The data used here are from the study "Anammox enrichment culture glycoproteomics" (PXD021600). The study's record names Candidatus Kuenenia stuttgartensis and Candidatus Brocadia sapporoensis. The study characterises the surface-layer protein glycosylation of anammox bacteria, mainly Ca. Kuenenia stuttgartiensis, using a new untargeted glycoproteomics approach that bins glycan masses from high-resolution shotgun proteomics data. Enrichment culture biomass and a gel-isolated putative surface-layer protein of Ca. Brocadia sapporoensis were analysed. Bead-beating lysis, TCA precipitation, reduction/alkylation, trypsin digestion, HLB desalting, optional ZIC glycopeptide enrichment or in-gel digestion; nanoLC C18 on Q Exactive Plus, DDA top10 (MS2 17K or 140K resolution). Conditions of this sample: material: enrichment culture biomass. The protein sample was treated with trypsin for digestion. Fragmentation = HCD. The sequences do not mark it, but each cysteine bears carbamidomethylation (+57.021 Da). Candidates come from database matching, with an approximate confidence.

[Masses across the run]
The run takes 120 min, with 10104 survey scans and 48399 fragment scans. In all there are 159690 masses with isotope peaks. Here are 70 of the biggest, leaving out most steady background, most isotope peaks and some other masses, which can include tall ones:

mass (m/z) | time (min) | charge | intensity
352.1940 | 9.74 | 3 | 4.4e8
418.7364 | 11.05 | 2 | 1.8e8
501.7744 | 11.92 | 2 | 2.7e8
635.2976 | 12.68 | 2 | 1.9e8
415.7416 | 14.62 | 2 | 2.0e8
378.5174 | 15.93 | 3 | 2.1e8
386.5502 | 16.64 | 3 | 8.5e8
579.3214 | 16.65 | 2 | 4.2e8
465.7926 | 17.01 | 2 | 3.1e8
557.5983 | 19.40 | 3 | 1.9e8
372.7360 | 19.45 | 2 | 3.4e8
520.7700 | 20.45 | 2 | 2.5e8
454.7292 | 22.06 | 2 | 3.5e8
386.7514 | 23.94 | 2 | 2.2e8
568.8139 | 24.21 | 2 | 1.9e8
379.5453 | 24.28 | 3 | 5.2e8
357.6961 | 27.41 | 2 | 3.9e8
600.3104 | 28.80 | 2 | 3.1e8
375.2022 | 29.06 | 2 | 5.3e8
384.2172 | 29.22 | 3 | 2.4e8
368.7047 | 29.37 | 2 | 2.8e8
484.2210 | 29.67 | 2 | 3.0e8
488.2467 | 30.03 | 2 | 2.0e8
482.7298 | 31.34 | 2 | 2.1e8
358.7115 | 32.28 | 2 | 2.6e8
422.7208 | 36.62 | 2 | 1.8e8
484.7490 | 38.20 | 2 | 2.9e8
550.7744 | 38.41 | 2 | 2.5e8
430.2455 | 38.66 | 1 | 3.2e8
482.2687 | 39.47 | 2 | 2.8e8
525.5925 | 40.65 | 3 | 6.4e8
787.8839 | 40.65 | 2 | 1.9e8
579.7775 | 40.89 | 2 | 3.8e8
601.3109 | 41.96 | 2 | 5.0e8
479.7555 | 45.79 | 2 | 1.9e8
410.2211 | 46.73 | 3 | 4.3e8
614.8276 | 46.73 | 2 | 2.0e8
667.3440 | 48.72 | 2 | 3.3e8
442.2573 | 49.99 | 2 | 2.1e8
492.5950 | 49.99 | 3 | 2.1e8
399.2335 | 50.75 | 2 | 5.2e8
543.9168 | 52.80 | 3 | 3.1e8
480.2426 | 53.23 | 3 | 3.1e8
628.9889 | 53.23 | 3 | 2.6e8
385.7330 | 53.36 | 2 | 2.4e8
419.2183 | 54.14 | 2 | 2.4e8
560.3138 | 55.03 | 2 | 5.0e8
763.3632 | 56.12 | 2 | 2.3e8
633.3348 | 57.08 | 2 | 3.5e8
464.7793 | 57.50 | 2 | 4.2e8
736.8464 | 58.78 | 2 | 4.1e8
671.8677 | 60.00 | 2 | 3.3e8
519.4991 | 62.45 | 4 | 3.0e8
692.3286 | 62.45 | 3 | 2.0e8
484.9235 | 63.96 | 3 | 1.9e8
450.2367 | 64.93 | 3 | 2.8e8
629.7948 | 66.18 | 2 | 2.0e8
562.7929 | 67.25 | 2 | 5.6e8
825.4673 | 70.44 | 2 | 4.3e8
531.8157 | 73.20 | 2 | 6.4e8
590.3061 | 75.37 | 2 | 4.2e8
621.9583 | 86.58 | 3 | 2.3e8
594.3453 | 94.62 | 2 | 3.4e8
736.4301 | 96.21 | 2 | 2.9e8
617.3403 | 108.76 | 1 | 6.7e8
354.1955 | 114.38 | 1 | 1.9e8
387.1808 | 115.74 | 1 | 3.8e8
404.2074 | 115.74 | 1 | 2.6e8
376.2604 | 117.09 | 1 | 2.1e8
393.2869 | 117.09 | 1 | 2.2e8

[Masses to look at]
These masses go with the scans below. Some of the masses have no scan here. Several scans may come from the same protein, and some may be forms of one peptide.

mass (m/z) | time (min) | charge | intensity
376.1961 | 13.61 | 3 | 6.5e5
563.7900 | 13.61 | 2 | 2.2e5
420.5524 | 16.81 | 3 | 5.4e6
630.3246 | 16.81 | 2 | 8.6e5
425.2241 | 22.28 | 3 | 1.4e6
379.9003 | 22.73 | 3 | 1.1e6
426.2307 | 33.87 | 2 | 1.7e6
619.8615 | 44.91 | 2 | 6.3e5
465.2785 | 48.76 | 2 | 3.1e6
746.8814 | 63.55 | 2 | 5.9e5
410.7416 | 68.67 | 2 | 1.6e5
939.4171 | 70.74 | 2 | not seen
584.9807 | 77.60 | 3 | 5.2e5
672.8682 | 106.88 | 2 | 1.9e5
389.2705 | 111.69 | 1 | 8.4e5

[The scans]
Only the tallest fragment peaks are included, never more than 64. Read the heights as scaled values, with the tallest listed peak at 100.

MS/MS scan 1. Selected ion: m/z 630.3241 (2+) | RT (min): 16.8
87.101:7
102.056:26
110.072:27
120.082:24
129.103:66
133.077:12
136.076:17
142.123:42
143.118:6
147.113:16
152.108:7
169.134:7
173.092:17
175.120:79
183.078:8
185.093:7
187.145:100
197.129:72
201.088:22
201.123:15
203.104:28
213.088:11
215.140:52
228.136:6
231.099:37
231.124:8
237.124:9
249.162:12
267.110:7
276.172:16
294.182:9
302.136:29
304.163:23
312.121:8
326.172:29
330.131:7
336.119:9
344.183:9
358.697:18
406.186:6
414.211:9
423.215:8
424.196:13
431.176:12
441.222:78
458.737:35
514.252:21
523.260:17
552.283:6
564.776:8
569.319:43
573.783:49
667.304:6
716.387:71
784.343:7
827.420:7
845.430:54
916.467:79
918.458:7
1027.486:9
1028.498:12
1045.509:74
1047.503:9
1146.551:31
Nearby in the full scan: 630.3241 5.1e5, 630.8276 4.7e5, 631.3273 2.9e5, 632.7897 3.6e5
Peptide candidates:
* ITEAEFKHER, probability 99%
From: Formate dehydrogenase, cytochrome b556 (FDO) subunit-like protein (fdoI, A0A2C9CK90, Kuenenia stuttgartiensis)
Annotation:
175.120 → y1
304.163 → y2
441.222 → y3
569.319 → y4
716.387 → y5
358.697 → y5 2+
845.430 → y6
423.215 → y6 2+
916.467 → y7
458.737 → y7 2+
1045.509 → y8
523.260 → y8 2+
1146.551 → y9
573.783 → y9 2+
215.140 → b2
344.183 → b3
424.196 → y3-NH3
827.420 → y6-H2O
414.211 → y6-H2O 2+
514.252 → y8-H2O 2+
564.776 → y9-H2O 2+
197.129 → b2-H2O
326.172 → b3-H2O
187.145 → a2
173.092 → internal-EA-CO
183.078 → internal-EA-H2O
201.088 → internal-EA
203.104 → internal-TE-CO
213.088 → internal-TE-H2O
231.099 → internal-TE
267.110 → internal-HE
276.172 → internal-FK
302.136 → internal-TEA
312.121 → internal-EAE-H2O
330.131 → internal-EAE
431.176 → internal-TEAE
102.056 → immonium E
110.072 → immonium H
120.082 → immonium F

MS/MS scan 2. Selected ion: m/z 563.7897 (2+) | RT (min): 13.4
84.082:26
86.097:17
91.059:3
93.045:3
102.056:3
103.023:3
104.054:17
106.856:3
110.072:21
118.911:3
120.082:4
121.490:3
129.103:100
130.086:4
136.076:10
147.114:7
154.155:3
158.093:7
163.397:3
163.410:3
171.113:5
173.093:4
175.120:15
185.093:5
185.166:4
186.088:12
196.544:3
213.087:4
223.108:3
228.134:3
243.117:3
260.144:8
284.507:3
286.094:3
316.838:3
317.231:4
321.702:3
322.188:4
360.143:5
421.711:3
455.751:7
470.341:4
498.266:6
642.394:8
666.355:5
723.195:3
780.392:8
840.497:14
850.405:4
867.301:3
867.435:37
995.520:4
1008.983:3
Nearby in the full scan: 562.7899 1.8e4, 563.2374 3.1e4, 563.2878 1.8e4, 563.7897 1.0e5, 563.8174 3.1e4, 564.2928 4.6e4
Peptide candidates:
* MKSNTNYLR, probability 90%
From: Formate dehydrogenase, cytochrome b556 (FDO) subunit-like protein (fdoI, A0A2C9CK90, Kuenenia stuttgartiensis)
Annotation:
175.120 → y1
666.355 → y5
780.392 → y6
867.435 → y7
995.520 → y8
498.266 → y8 2+
260.144 → b2
158.093 → y1-NH3
850.405 → y7-NH3
243.117 → b2-NH3
84.082 → immonium K-NH3
86.097 → immonium L/I
104.054 → immonium M
136.076 → immonium Y

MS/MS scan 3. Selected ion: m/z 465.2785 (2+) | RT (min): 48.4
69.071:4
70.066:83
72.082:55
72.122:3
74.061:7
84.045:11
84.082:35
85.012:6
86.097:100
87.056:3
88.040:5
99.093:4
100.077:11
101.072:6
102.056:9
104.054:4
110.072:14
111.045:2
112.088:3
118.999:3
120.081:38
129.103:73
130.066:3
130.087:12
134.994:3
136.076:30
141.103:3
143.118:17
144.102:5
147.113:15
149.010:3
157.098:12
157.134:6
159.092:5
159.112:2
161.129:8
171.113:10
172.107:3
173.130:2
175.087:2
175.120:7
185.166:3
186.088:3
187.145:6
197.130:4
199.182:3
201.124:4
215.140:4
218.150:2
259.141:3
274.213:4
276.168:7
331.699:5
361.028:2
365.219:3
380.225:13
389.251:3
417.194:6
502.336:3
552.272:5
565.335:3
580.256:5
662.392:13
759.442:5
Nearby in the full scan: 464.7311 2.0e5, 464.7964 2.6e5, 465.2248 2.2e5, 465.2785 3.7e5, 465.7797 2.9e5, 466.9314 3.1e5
Peptide candidates:
* VAPPSLFAK, probability 99%
From: Formate dehydrogenase, cytochrome b556 (FDO) subunit-like protein (fdoI, A0A2C9CK90, Kuenenia stuttgartiensis)
Annotation:
147.113 → y1
218.150 → y2
662.392 → y6
331.699 → y6 2+
759.442 → y7
380.225 → y7 2+
171.113 → b2
365.219 → b4
565.335 → b6
129.103 → y1-H2O
130.087 → y1-NH3
201.124 → y2-NH3
143.118 → a2
70.066 → immonium P
72.082 → immonium V
84.082 → immonium K-NH3
86.097 → immonium L/I
120.081 → immonium F

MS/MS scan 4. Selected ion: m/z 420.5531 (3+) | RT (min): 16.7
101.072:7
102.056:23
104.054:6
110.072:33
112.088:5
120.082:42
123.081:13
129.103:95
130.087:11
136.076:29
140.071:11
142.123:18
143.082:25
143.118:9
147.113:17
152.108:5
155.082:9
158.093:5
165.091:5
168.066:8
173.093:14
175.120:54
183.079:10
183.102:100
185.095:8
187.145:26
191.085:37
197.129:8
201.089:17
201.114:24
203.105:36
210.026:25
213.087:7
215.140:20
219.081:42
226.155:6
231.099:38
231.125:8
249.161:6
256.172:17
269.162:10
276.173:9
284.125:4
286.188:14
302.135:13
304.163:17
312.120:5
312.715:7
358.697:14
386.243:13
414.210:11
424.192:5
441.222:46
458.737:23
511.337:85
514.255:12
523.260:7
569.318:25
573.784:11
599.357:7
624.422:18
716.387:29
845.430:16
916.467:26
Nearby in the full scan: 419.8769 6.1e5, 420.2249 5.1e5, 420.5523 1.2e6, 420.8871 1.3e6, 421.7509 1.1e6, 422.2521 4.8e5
The same neutral mass as scan 1, at another charge and at about the same time. Shared peaks include scan 1's y4, y5, y5 2+, y6, y7, y7 2+, y8 2+ and y9 2+.
Peptide candidates:
* ITEAEFKHER, probability 99%
From: Formate dehydrogenase, cytochrome b556 (FDO) subunit-like protein (fdoI, A0A2C9CK90, Kuenenia stuttgartiensis)
Annotation:
175.120 → y1
304.163 → y2
441.222 → y3
569.318 → y4
716.387 → y5
358.697 → y5 2+
845.430 → y6
916.467 → y7
458.737 → y7 2+
523.260 → y8 2+
573.784 → y9 2+
215.140 → b2
158.093 → y1-NH3
424.192 → y3-NH3
414.210 → y6-H2O 2+
514.255 → y8-H2O 2+
197.129 → b2-H2O
187.145 → a2
284.125 → internal-TEA-H2O
302.135 → internal-TEA
102.056 → immonium E
110.072 → immonium H
112.088 → immonium R-NH3
120.082 → immonium F

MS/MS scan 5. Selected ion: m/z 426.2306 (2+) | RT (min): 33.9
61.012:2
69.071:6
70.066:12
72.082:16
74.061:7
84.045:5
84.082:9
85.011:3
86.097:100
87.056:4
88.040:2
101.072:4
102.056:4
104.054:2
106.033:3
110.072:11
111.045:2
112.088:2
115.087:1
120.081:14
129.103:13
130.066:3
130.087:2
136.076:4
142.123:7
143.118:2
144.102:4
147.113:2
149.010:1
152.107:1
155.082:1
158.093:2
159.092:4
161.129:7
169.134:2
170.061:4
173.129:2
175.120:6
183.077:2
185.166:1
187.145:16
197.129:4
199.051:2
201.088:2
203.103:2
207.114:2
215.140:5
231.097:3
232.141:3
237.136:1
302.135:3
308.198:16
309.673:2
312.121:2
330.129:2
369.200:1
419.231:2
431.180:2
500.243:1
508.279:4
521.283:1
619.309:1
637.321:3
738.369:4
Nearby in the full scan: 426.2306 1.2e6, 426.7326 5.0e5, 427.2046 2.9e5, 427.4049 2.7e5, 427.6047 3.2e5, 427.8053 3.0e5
Peptide candidates:
* ITEAEFK(+14.02), probability 45%
From: Formate dehydrogenase, cytochrome b556 (FDO) subunit-like protein (fdoI, A0A2C9CK90, Kuenenia stuttgartiensis), if the peptide is right
Annotation:
161.129 → y1
308.198 → y2
508.279 → y4
637.321 → y5
738.369 → y6
215.140 → b2
143.118 → y1-H2O
144.102 → y1-NH3
419.231 → y3-H2O
619.309 → y5-H2O
197.129 → b2-H2O
187.145 → a2
183.077 → internal-EA-H2O
201.088 → internal-EA
203.103 → internal-TE-CO
231.097 → internal-TE
302.135 → internal-TEA
312.121 → internal-EAE-H2O
330.129 → internal-EAE
431.180 → internal-TEAE
74.061 → immonium T
84.045 → immonium E-H2O
86.097 → immonium L/I
102.056 → immonium E
120.081 → immonium F

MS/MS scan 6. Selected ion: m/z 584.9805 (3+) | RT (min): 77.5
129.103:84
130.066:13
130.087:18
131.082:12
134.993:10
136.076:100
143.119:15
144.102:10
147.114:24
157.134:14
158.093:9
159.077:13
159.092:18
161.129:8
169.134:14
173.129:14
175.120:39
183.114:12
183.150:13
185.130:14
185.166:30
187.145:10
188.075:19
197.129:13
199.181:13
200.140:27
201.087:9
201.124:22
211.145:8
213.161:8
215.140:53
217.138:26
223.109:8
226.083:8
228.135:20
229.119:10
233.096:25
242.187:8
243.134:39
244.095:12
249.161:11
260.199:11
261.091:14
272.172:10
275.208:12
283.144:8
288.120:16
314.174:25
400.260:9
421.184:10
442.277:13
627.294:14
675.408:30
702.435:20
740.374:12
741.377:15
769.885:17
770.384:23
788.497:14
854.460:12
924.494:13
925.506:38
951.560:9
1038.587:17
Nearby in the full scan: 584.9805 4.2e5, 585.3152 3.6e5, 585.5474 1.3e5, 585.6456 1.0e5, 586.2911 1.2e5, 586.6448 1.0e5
Peptide candidates:
* MENLNLSYLSAEIKK, probability 99%
From: Polymerase nucleotidyl transferase domain-containing protein (KsCSTR_42030, Q1PXI6, Kuenenia stuttgartiensis)
Annotation:
147.114 → y1
275.208 → y2
675.408 → y6
788.497 → y7
951.560 → y8
1038.587 → y9
261.091 → b2
129.103 → y1-H2O
130.087 → y1-NH3
233.096 → a2
288.120 → internal-SAE
314.174 → internal-AEI
136.076 → immonium Y

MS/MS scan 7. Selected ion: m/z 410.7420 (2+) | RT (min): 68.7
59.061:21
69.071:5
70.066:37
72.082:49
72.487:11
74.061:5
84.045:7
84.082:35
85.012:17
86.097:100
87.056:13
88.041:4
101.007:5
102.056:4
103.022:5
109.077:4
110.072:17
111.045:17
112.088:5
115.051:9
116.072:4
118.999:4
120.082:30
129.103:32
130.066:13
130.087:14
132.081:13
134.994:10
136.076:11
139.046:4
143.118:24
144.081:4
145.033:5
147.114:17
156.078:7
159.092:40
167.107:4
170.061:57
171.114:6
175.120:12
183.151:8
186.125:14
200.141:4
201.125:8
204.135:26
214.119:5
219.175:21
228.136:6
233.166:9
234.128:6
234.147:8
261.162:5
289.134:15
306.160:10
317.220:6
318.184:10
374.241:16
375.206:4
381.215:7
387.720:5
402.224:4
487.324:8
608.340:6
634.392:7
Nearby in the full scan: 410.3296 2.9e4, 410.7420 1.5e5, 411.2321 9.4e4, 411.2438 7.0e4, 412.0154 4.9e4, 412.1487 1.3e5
Peptide candidates:
* WFIGIGK, probability 95%
From: Formate dehydrogenase, cytochrome b556 (FDO) subunit-like protein (fdoI, A0A2C9CK90, Kuenenia stuttgartiensis)
Annotation:
147.114 → y1
204.135 → y2
317.220 → y3
374.241 → y4
487.324 → y5
634.392 → y6
129.103 → y1-H2O
130.087 → y1-NH3
186.125 → y2-H2O
306.160 → a2
402.224 → precursor-NH3 2+
228.136 → internal-GIG
318.184 → internal-FIG
84.082 → immonium K-NH3
86.097 → immonium L/I
120.082 → immonium F
159.092 → immonium W

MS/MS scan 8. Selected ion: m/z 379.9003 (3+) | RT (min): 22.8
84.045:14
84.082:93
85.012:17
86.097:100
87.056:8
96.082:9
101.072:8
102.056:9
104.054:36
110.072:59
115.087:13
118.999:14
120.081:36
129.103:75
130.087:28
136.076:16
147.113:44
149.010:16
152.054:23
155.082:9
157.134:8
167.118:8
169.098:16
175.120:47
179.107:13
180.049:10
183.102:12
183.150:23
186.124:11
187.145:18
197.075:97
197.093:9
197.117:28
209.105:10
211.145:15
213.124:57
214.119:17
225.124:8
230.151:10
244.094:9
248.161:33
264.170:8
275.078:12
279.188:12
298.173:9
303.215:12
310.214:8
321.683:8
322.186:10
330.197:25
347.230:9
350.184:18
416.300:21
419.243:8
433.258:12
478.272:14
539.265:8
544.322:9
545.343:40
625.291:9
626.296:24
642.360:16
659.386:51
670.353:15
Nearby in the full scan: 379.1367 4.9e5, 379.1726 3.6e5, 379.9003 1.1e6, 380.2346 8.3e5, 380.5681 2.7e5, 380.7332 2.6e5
Peptide candidates:
* KLHAPLVMTK, probability 90%
From: Polymerase nucleotidyl transferase domain-containing protein (KsCSTR_42030, Q1PXI6, Kuenenia stuttgartiensis)
Annotation:
147.113 → y1
248.161 → y2
478.272 → y4
129.103 → y1-H2O
130.087 → y1-NH3
230.151 → y2-H2O
433.258 → b4-NH3
310.214 → internal-PLV
322.186 → internal-LHA
419.243 → internal-LHAP
84.082 → immonium K-NH3
86.097 → immonium L/I
104.054 → immonium M
110.072 → immonium H

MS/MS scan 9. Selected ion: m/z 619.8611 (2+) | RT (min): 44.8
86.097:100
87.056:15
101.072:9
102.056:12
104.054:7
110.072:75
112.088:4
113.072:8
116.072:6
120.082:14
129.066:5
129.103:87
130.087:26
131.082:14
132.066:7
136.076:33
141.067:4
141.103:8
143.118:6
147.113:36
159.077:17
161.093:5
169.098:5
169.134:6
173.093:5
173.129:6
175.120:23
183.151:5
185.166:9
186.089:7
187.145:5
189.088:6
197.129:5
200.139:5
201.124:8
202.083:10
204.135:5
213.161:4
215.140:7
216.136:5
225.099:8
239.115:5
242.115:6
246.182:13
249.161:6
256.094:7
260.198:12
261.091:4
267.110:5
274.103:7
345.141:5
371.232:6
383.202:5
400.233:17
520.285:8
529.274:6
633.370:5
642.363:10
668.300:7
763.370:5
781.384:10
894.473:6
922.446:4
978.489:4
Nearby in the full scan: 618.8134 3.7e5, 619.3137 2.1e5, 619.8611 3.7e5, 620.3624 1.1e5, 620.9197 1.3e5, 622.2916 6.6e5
Peptide candidates:
* HSDINTLIVVK, probability 99%
From: Polymerase nucleotidyl transferase domain-containing protein (KsCSTR_42030, Q1PXI6, Kuenenia stuttgartiensis)
Annotation:
147.113 → y1
246.182 → y2
225.099 → b2
668.300 → b6
781.384 → b7
894.473 → b8
129.103 → y1-H2O
130.087 → y1-NH3
763.370 → b7-H2O
86.097 → immonium L/I
87.056 → immonium N
110.072 → immonium H

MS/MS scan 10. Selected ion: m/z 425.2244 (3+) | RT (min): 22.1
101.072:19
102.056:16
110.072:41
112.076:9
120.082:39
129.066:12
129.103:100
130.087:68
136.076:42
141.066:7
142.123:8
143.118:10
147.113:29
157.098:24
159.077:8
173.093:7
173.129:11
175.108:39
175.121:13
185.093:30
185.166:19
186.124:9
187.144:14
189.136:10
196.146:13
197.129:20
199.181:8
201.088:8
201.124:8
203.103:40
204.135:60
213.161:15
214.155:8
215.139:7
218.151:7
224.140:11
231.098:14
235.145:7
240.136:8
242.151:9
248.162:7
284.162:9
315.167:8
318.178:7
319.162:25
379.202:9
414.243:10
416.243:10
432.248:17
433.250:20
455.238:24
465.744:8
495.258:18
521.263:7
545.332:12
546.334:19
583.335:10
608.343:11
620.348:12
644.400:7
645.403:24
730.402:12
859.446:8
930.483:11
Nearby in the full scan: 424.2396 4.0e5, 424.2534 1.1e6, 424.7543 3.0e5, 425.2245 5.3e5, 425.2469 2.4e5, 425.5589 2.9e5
Compared with scan 4, the neutral mass is about 14.01 Da heavier. The peaks in common include that scan's b2 and y1. Moved by the same mass: scan 4's y2 to 318.178, y3 to 455.238, y4 to 583.335, y5 to 730.402, y6 to 859.446.
Peptide candidates:
* ITEAEFKHE(+14.02)R, probability 65%
* ITEAEFKHER(+14.02), probability 5%
From: Formate dehydrogenase, cytochrome b556 (FDO) subunit-like protein (fdoI, A0A2C9CK90, Kuenenia stuttgartiensis), if the peptide is right
Annotation under the best match:
175.121 → y1
318.178 → y2
455.238 → y3
583.335 → y4
730.402 → y5
859.446 → y6
930.483 → y7
465.744 → y7 2+
215.139 → b2
521.263 → y8-H2O 2+
197.129 → b2-H2O
187.144 → a2
102.056 → immonium E
110.072 → immonium H
120.082 → immonium F

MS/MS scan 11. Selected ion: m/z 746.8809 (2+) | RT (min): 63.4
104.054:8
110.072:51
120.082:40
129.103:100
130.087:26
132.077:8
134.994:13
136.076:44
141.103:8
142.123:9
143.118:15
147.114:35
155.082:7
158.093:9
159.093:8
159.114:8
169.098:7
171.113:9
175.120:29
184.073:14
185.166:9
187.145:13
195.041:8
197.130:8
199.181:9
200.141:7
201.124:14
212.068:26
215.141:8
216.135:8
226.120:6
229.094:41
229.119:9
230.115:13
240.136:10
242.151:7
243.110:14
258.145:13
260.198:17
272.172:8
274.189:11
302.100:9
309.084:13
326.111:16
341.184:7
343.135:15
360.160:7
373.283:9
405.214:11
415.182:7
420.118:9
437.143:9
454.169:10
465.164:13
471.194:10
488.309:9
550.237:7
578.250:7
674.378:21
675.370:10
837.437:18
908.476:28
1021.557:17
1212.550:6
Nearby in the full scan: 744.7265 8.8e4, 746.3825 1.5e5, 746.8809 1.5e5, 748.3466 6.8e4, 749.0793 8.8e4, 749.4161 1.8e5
Peptide candidates:
* NNNQLAYGEDILK at M+1, probability 99%
From: Polymerase nucleotidyl transferase domain-containing protein (KsCSTR_42030, Q1PXI6, Kuenenia stuttgartiensis)
Annotation:
147.114 → y1
260.198 → y2
373.283 → y3
488.309 → y4
674.378 → y6
837.437 → y7
908.476 → y8
1021.557 → y9
229.094 → b2
343.135 → b3
471.194 → b4
129.103 → y1-H2O
130.087 → y1-NH3
212.068 → b2-NH3
326.111 → b3-NH3
454.169 → b4-NH3
302.100 → internal-GED
405.214 → internal-LAYG
415.182 → internal-GEDI
465.164 → internal-YGED
136.076 → immonium Y

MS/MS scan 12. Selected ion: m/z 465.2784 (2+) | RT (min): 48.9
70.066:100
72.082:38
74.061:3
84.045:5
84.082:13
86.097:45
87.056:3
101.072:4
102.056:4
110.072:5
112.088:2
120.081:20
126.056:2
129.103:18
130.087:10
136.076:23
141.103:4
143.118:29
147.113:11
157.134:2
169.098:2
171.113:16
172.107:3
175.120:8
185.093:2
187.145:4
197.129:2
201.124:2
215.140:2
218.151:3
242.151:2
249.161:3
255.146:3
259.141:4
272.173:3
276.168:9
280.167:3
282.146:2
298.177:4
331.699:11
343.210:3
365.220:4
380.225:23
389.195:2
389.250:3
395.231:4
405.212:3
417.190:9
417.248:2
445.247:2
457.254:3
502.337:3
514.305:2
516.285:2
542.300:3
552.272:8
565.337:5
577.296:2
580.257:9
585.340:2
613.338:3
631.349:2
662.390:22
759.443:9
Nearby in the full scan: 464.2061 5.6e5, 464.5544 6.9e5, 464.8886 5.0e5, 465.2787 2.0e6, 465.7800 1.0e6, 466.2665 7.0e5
The same precursor as scan 3 and at about the same time. The peaks in common include scan 3's b4, b6, y1, y2, y6, y6 2+, y7 and y7 2+.
Peptide candidates:
* VAPPSLFAK, probability 99%
From: Formate dehydrogenase, cytochrome b556 (FDO) subunit-like protein (fdoI, A0A2C9CK90, Kuenenia stuttgartiensis)
Annotation:
147.113 → y1
218.151 → y2
662.390 → y6
331.699 → y6 2+
759.443 → y7
380.225 → y7 2+
171.113 → b2
365.220 → b4
565.337 → b6
129.103 → y1-H2O
130.087 → y1-NH3
201.124 → y2-NH3
143.118 → a2
141.103 → internal-AP-CO
169.098 → internal-AP
185.093 → internal-PS
280.167 → internal-PSL-H2O
282.146 → internal-PPS
298.177 → internal-PSL
395.231 → internal-PPSL
445.247 → internal-PSLF
516.285 → internal-PSLFA
542.300 → internal-PPSLF
613.338 → internal-PPSLFA
70.066 → immonium P
72.082 → immonium V
84.082 → immonium K-NH3
86.097 → immonium L/I
120.081 → immonium F

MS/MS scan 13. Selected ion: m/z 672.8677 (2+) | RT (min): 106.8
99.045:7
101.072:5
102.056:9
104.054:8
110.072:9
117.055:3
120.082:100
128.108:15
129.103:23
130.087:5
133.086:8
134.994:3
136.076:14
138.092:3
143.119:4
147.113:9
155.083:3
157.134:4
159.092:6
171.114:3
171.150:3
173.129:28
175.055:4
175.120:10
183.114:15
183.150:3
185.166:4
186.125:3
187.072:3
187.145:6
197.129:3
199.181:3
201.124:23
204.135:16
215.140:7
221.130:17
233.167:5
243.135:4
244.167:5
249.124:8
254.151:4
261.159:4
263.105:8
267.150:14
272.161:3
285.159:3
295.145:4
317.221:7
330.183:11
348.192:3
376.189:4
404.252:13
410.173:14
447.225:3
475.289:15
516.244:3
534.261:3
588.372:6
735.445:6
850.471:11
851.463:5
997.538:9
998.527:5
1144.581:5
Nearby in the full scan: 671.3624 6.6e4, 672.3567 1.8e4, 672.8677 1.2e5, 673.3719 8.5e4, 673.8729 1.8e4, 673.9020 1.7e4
Peptide candidates:
* VTFFDFIASLGK, probability 99%
From: Polymerase nucleotidyl transferase domain-containing protein (KsCSTR_42030, Q1PXI6, Kuenenia stuttgartiensis)
Annotation:
147.113 → y1
204.135 → y2
317.221 → y3
404.252 → y4
475.289 → y5
588.372 → y6
735.445 → y7
850.471 → y8
997.538 → y9
201.124 → b2
348.192 → b3
129.103 → y1-H2O
130.087 → y1-NH3
186.125 → y2-H2O
183.114 → b2-H2O
330.183 → b3-H2O
173.129 → a2
143.119 → internal-LG-CO
171.114 → internal-LG
221.130 → internal-TF-CO
233.167 → internal-FI-CO
249.124 → internal-TF
254.151 → internal-IAS-H2O
261.159 → internal-FI
263.105 → internal-FD
267.150 → internal-FF-CO
272.161 → internal-IAS
295.145 → internal-FF
376.189 → internal-DFI
410.173 → internal-FFD
447.225 → internal-DFIA
120.082 → immonium F

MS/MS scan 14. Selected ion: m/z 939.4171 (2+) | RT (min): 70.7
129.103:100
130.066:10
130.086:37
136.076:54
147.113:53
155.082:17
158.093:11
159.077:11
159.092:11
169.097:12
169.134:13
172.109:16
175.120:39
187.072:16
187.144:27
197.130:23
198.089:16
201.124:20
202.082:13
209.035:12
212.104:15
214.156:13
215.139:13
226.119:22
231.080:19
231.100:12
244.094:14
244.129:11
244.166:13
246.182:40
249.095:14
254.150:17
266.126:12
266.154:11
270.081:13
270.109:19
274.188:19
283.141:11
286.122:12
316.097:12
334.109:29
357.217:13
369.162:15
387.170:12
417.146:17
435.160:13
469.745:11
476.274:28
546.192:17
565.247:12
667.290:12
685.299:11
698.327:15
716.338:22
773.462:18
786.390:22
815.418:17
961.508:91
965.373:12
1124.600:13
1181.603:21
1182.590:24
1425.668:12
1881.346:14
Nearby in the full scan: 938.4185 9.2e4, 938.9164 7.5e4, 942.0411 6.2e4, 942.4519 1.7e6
Peptide candidates: no peptide assigned

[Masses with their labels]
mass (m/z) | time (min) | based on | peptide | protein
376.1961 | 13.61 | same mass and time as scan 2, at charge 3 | MKSNTNYLR | fdoI
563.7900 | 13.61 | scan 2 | MKSNTNYLR | fdoI
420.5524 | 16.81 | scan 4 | ITEAEFKHER | fdoI
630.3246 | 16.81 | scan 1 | ITEAEFKHER | fdoI
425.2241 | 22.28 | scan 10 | ITEAEFKHE(+14.02)R (uncertain) | fdoI, if the peptide is right
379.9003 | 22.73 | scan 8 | KLHAPLVMTK | Polymerase nucleotidyl transferase domain-containing protein (Q1PXI6)
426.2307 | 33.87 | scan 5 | ITEAEFK(+14.02) (only a guess) | fdoI, if the peptide is right
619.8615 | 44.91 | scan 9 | HSDINTLIVVK | Polymerase nucleotidyl transferase domain-containing protein (Q1PXI6)
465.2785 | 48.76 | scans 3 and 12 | VAPPSLFAK | fdoI
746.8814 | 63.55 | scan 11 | NNNQLAYGEDILK at M+1 | Polymerase nucleotidyl transferase domain-containing protein (Q1PXI6)
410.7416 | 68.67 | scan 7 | WFIGIGK | fdoI
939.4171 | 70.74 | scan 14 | unknown | -
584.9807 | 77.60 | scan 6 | MENLNLSYLSAEIKK | Polymerase nucleotidyl transferase domain-containing protein (Q1PXI6)
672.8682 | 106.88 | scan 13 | VTFFDFIASLGK | Polymerase nucleotidyl transferase domain-containing protein (Q1PXI6)
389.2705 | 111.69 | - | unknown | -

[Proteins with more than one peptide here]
- Scans 1, 2, 3, 4, 7 and 12: 4 peptides of Formate dehydrogenase, cytochrome b556 (FDO) subunit-like protein (fdoI, A0A2C9CK90, Kuenenia stuttgartiensis). These scans cover residues 1-9, 113-119, 216-225 and 243-251 of its 281 residues. Scans 5 and 10 may belong here too.
- Scans 6, 8, 9, 11 and 13: 5 peptides of Polymerase nucleotidyl transferase domain-containing protein (KsCSTR_42030, Q1PXI6, Kuenenia stuttgartiensis). These scans cover residues 1-15, 50-60, 64-75, 81-90 and 109-121 of its 251 residues.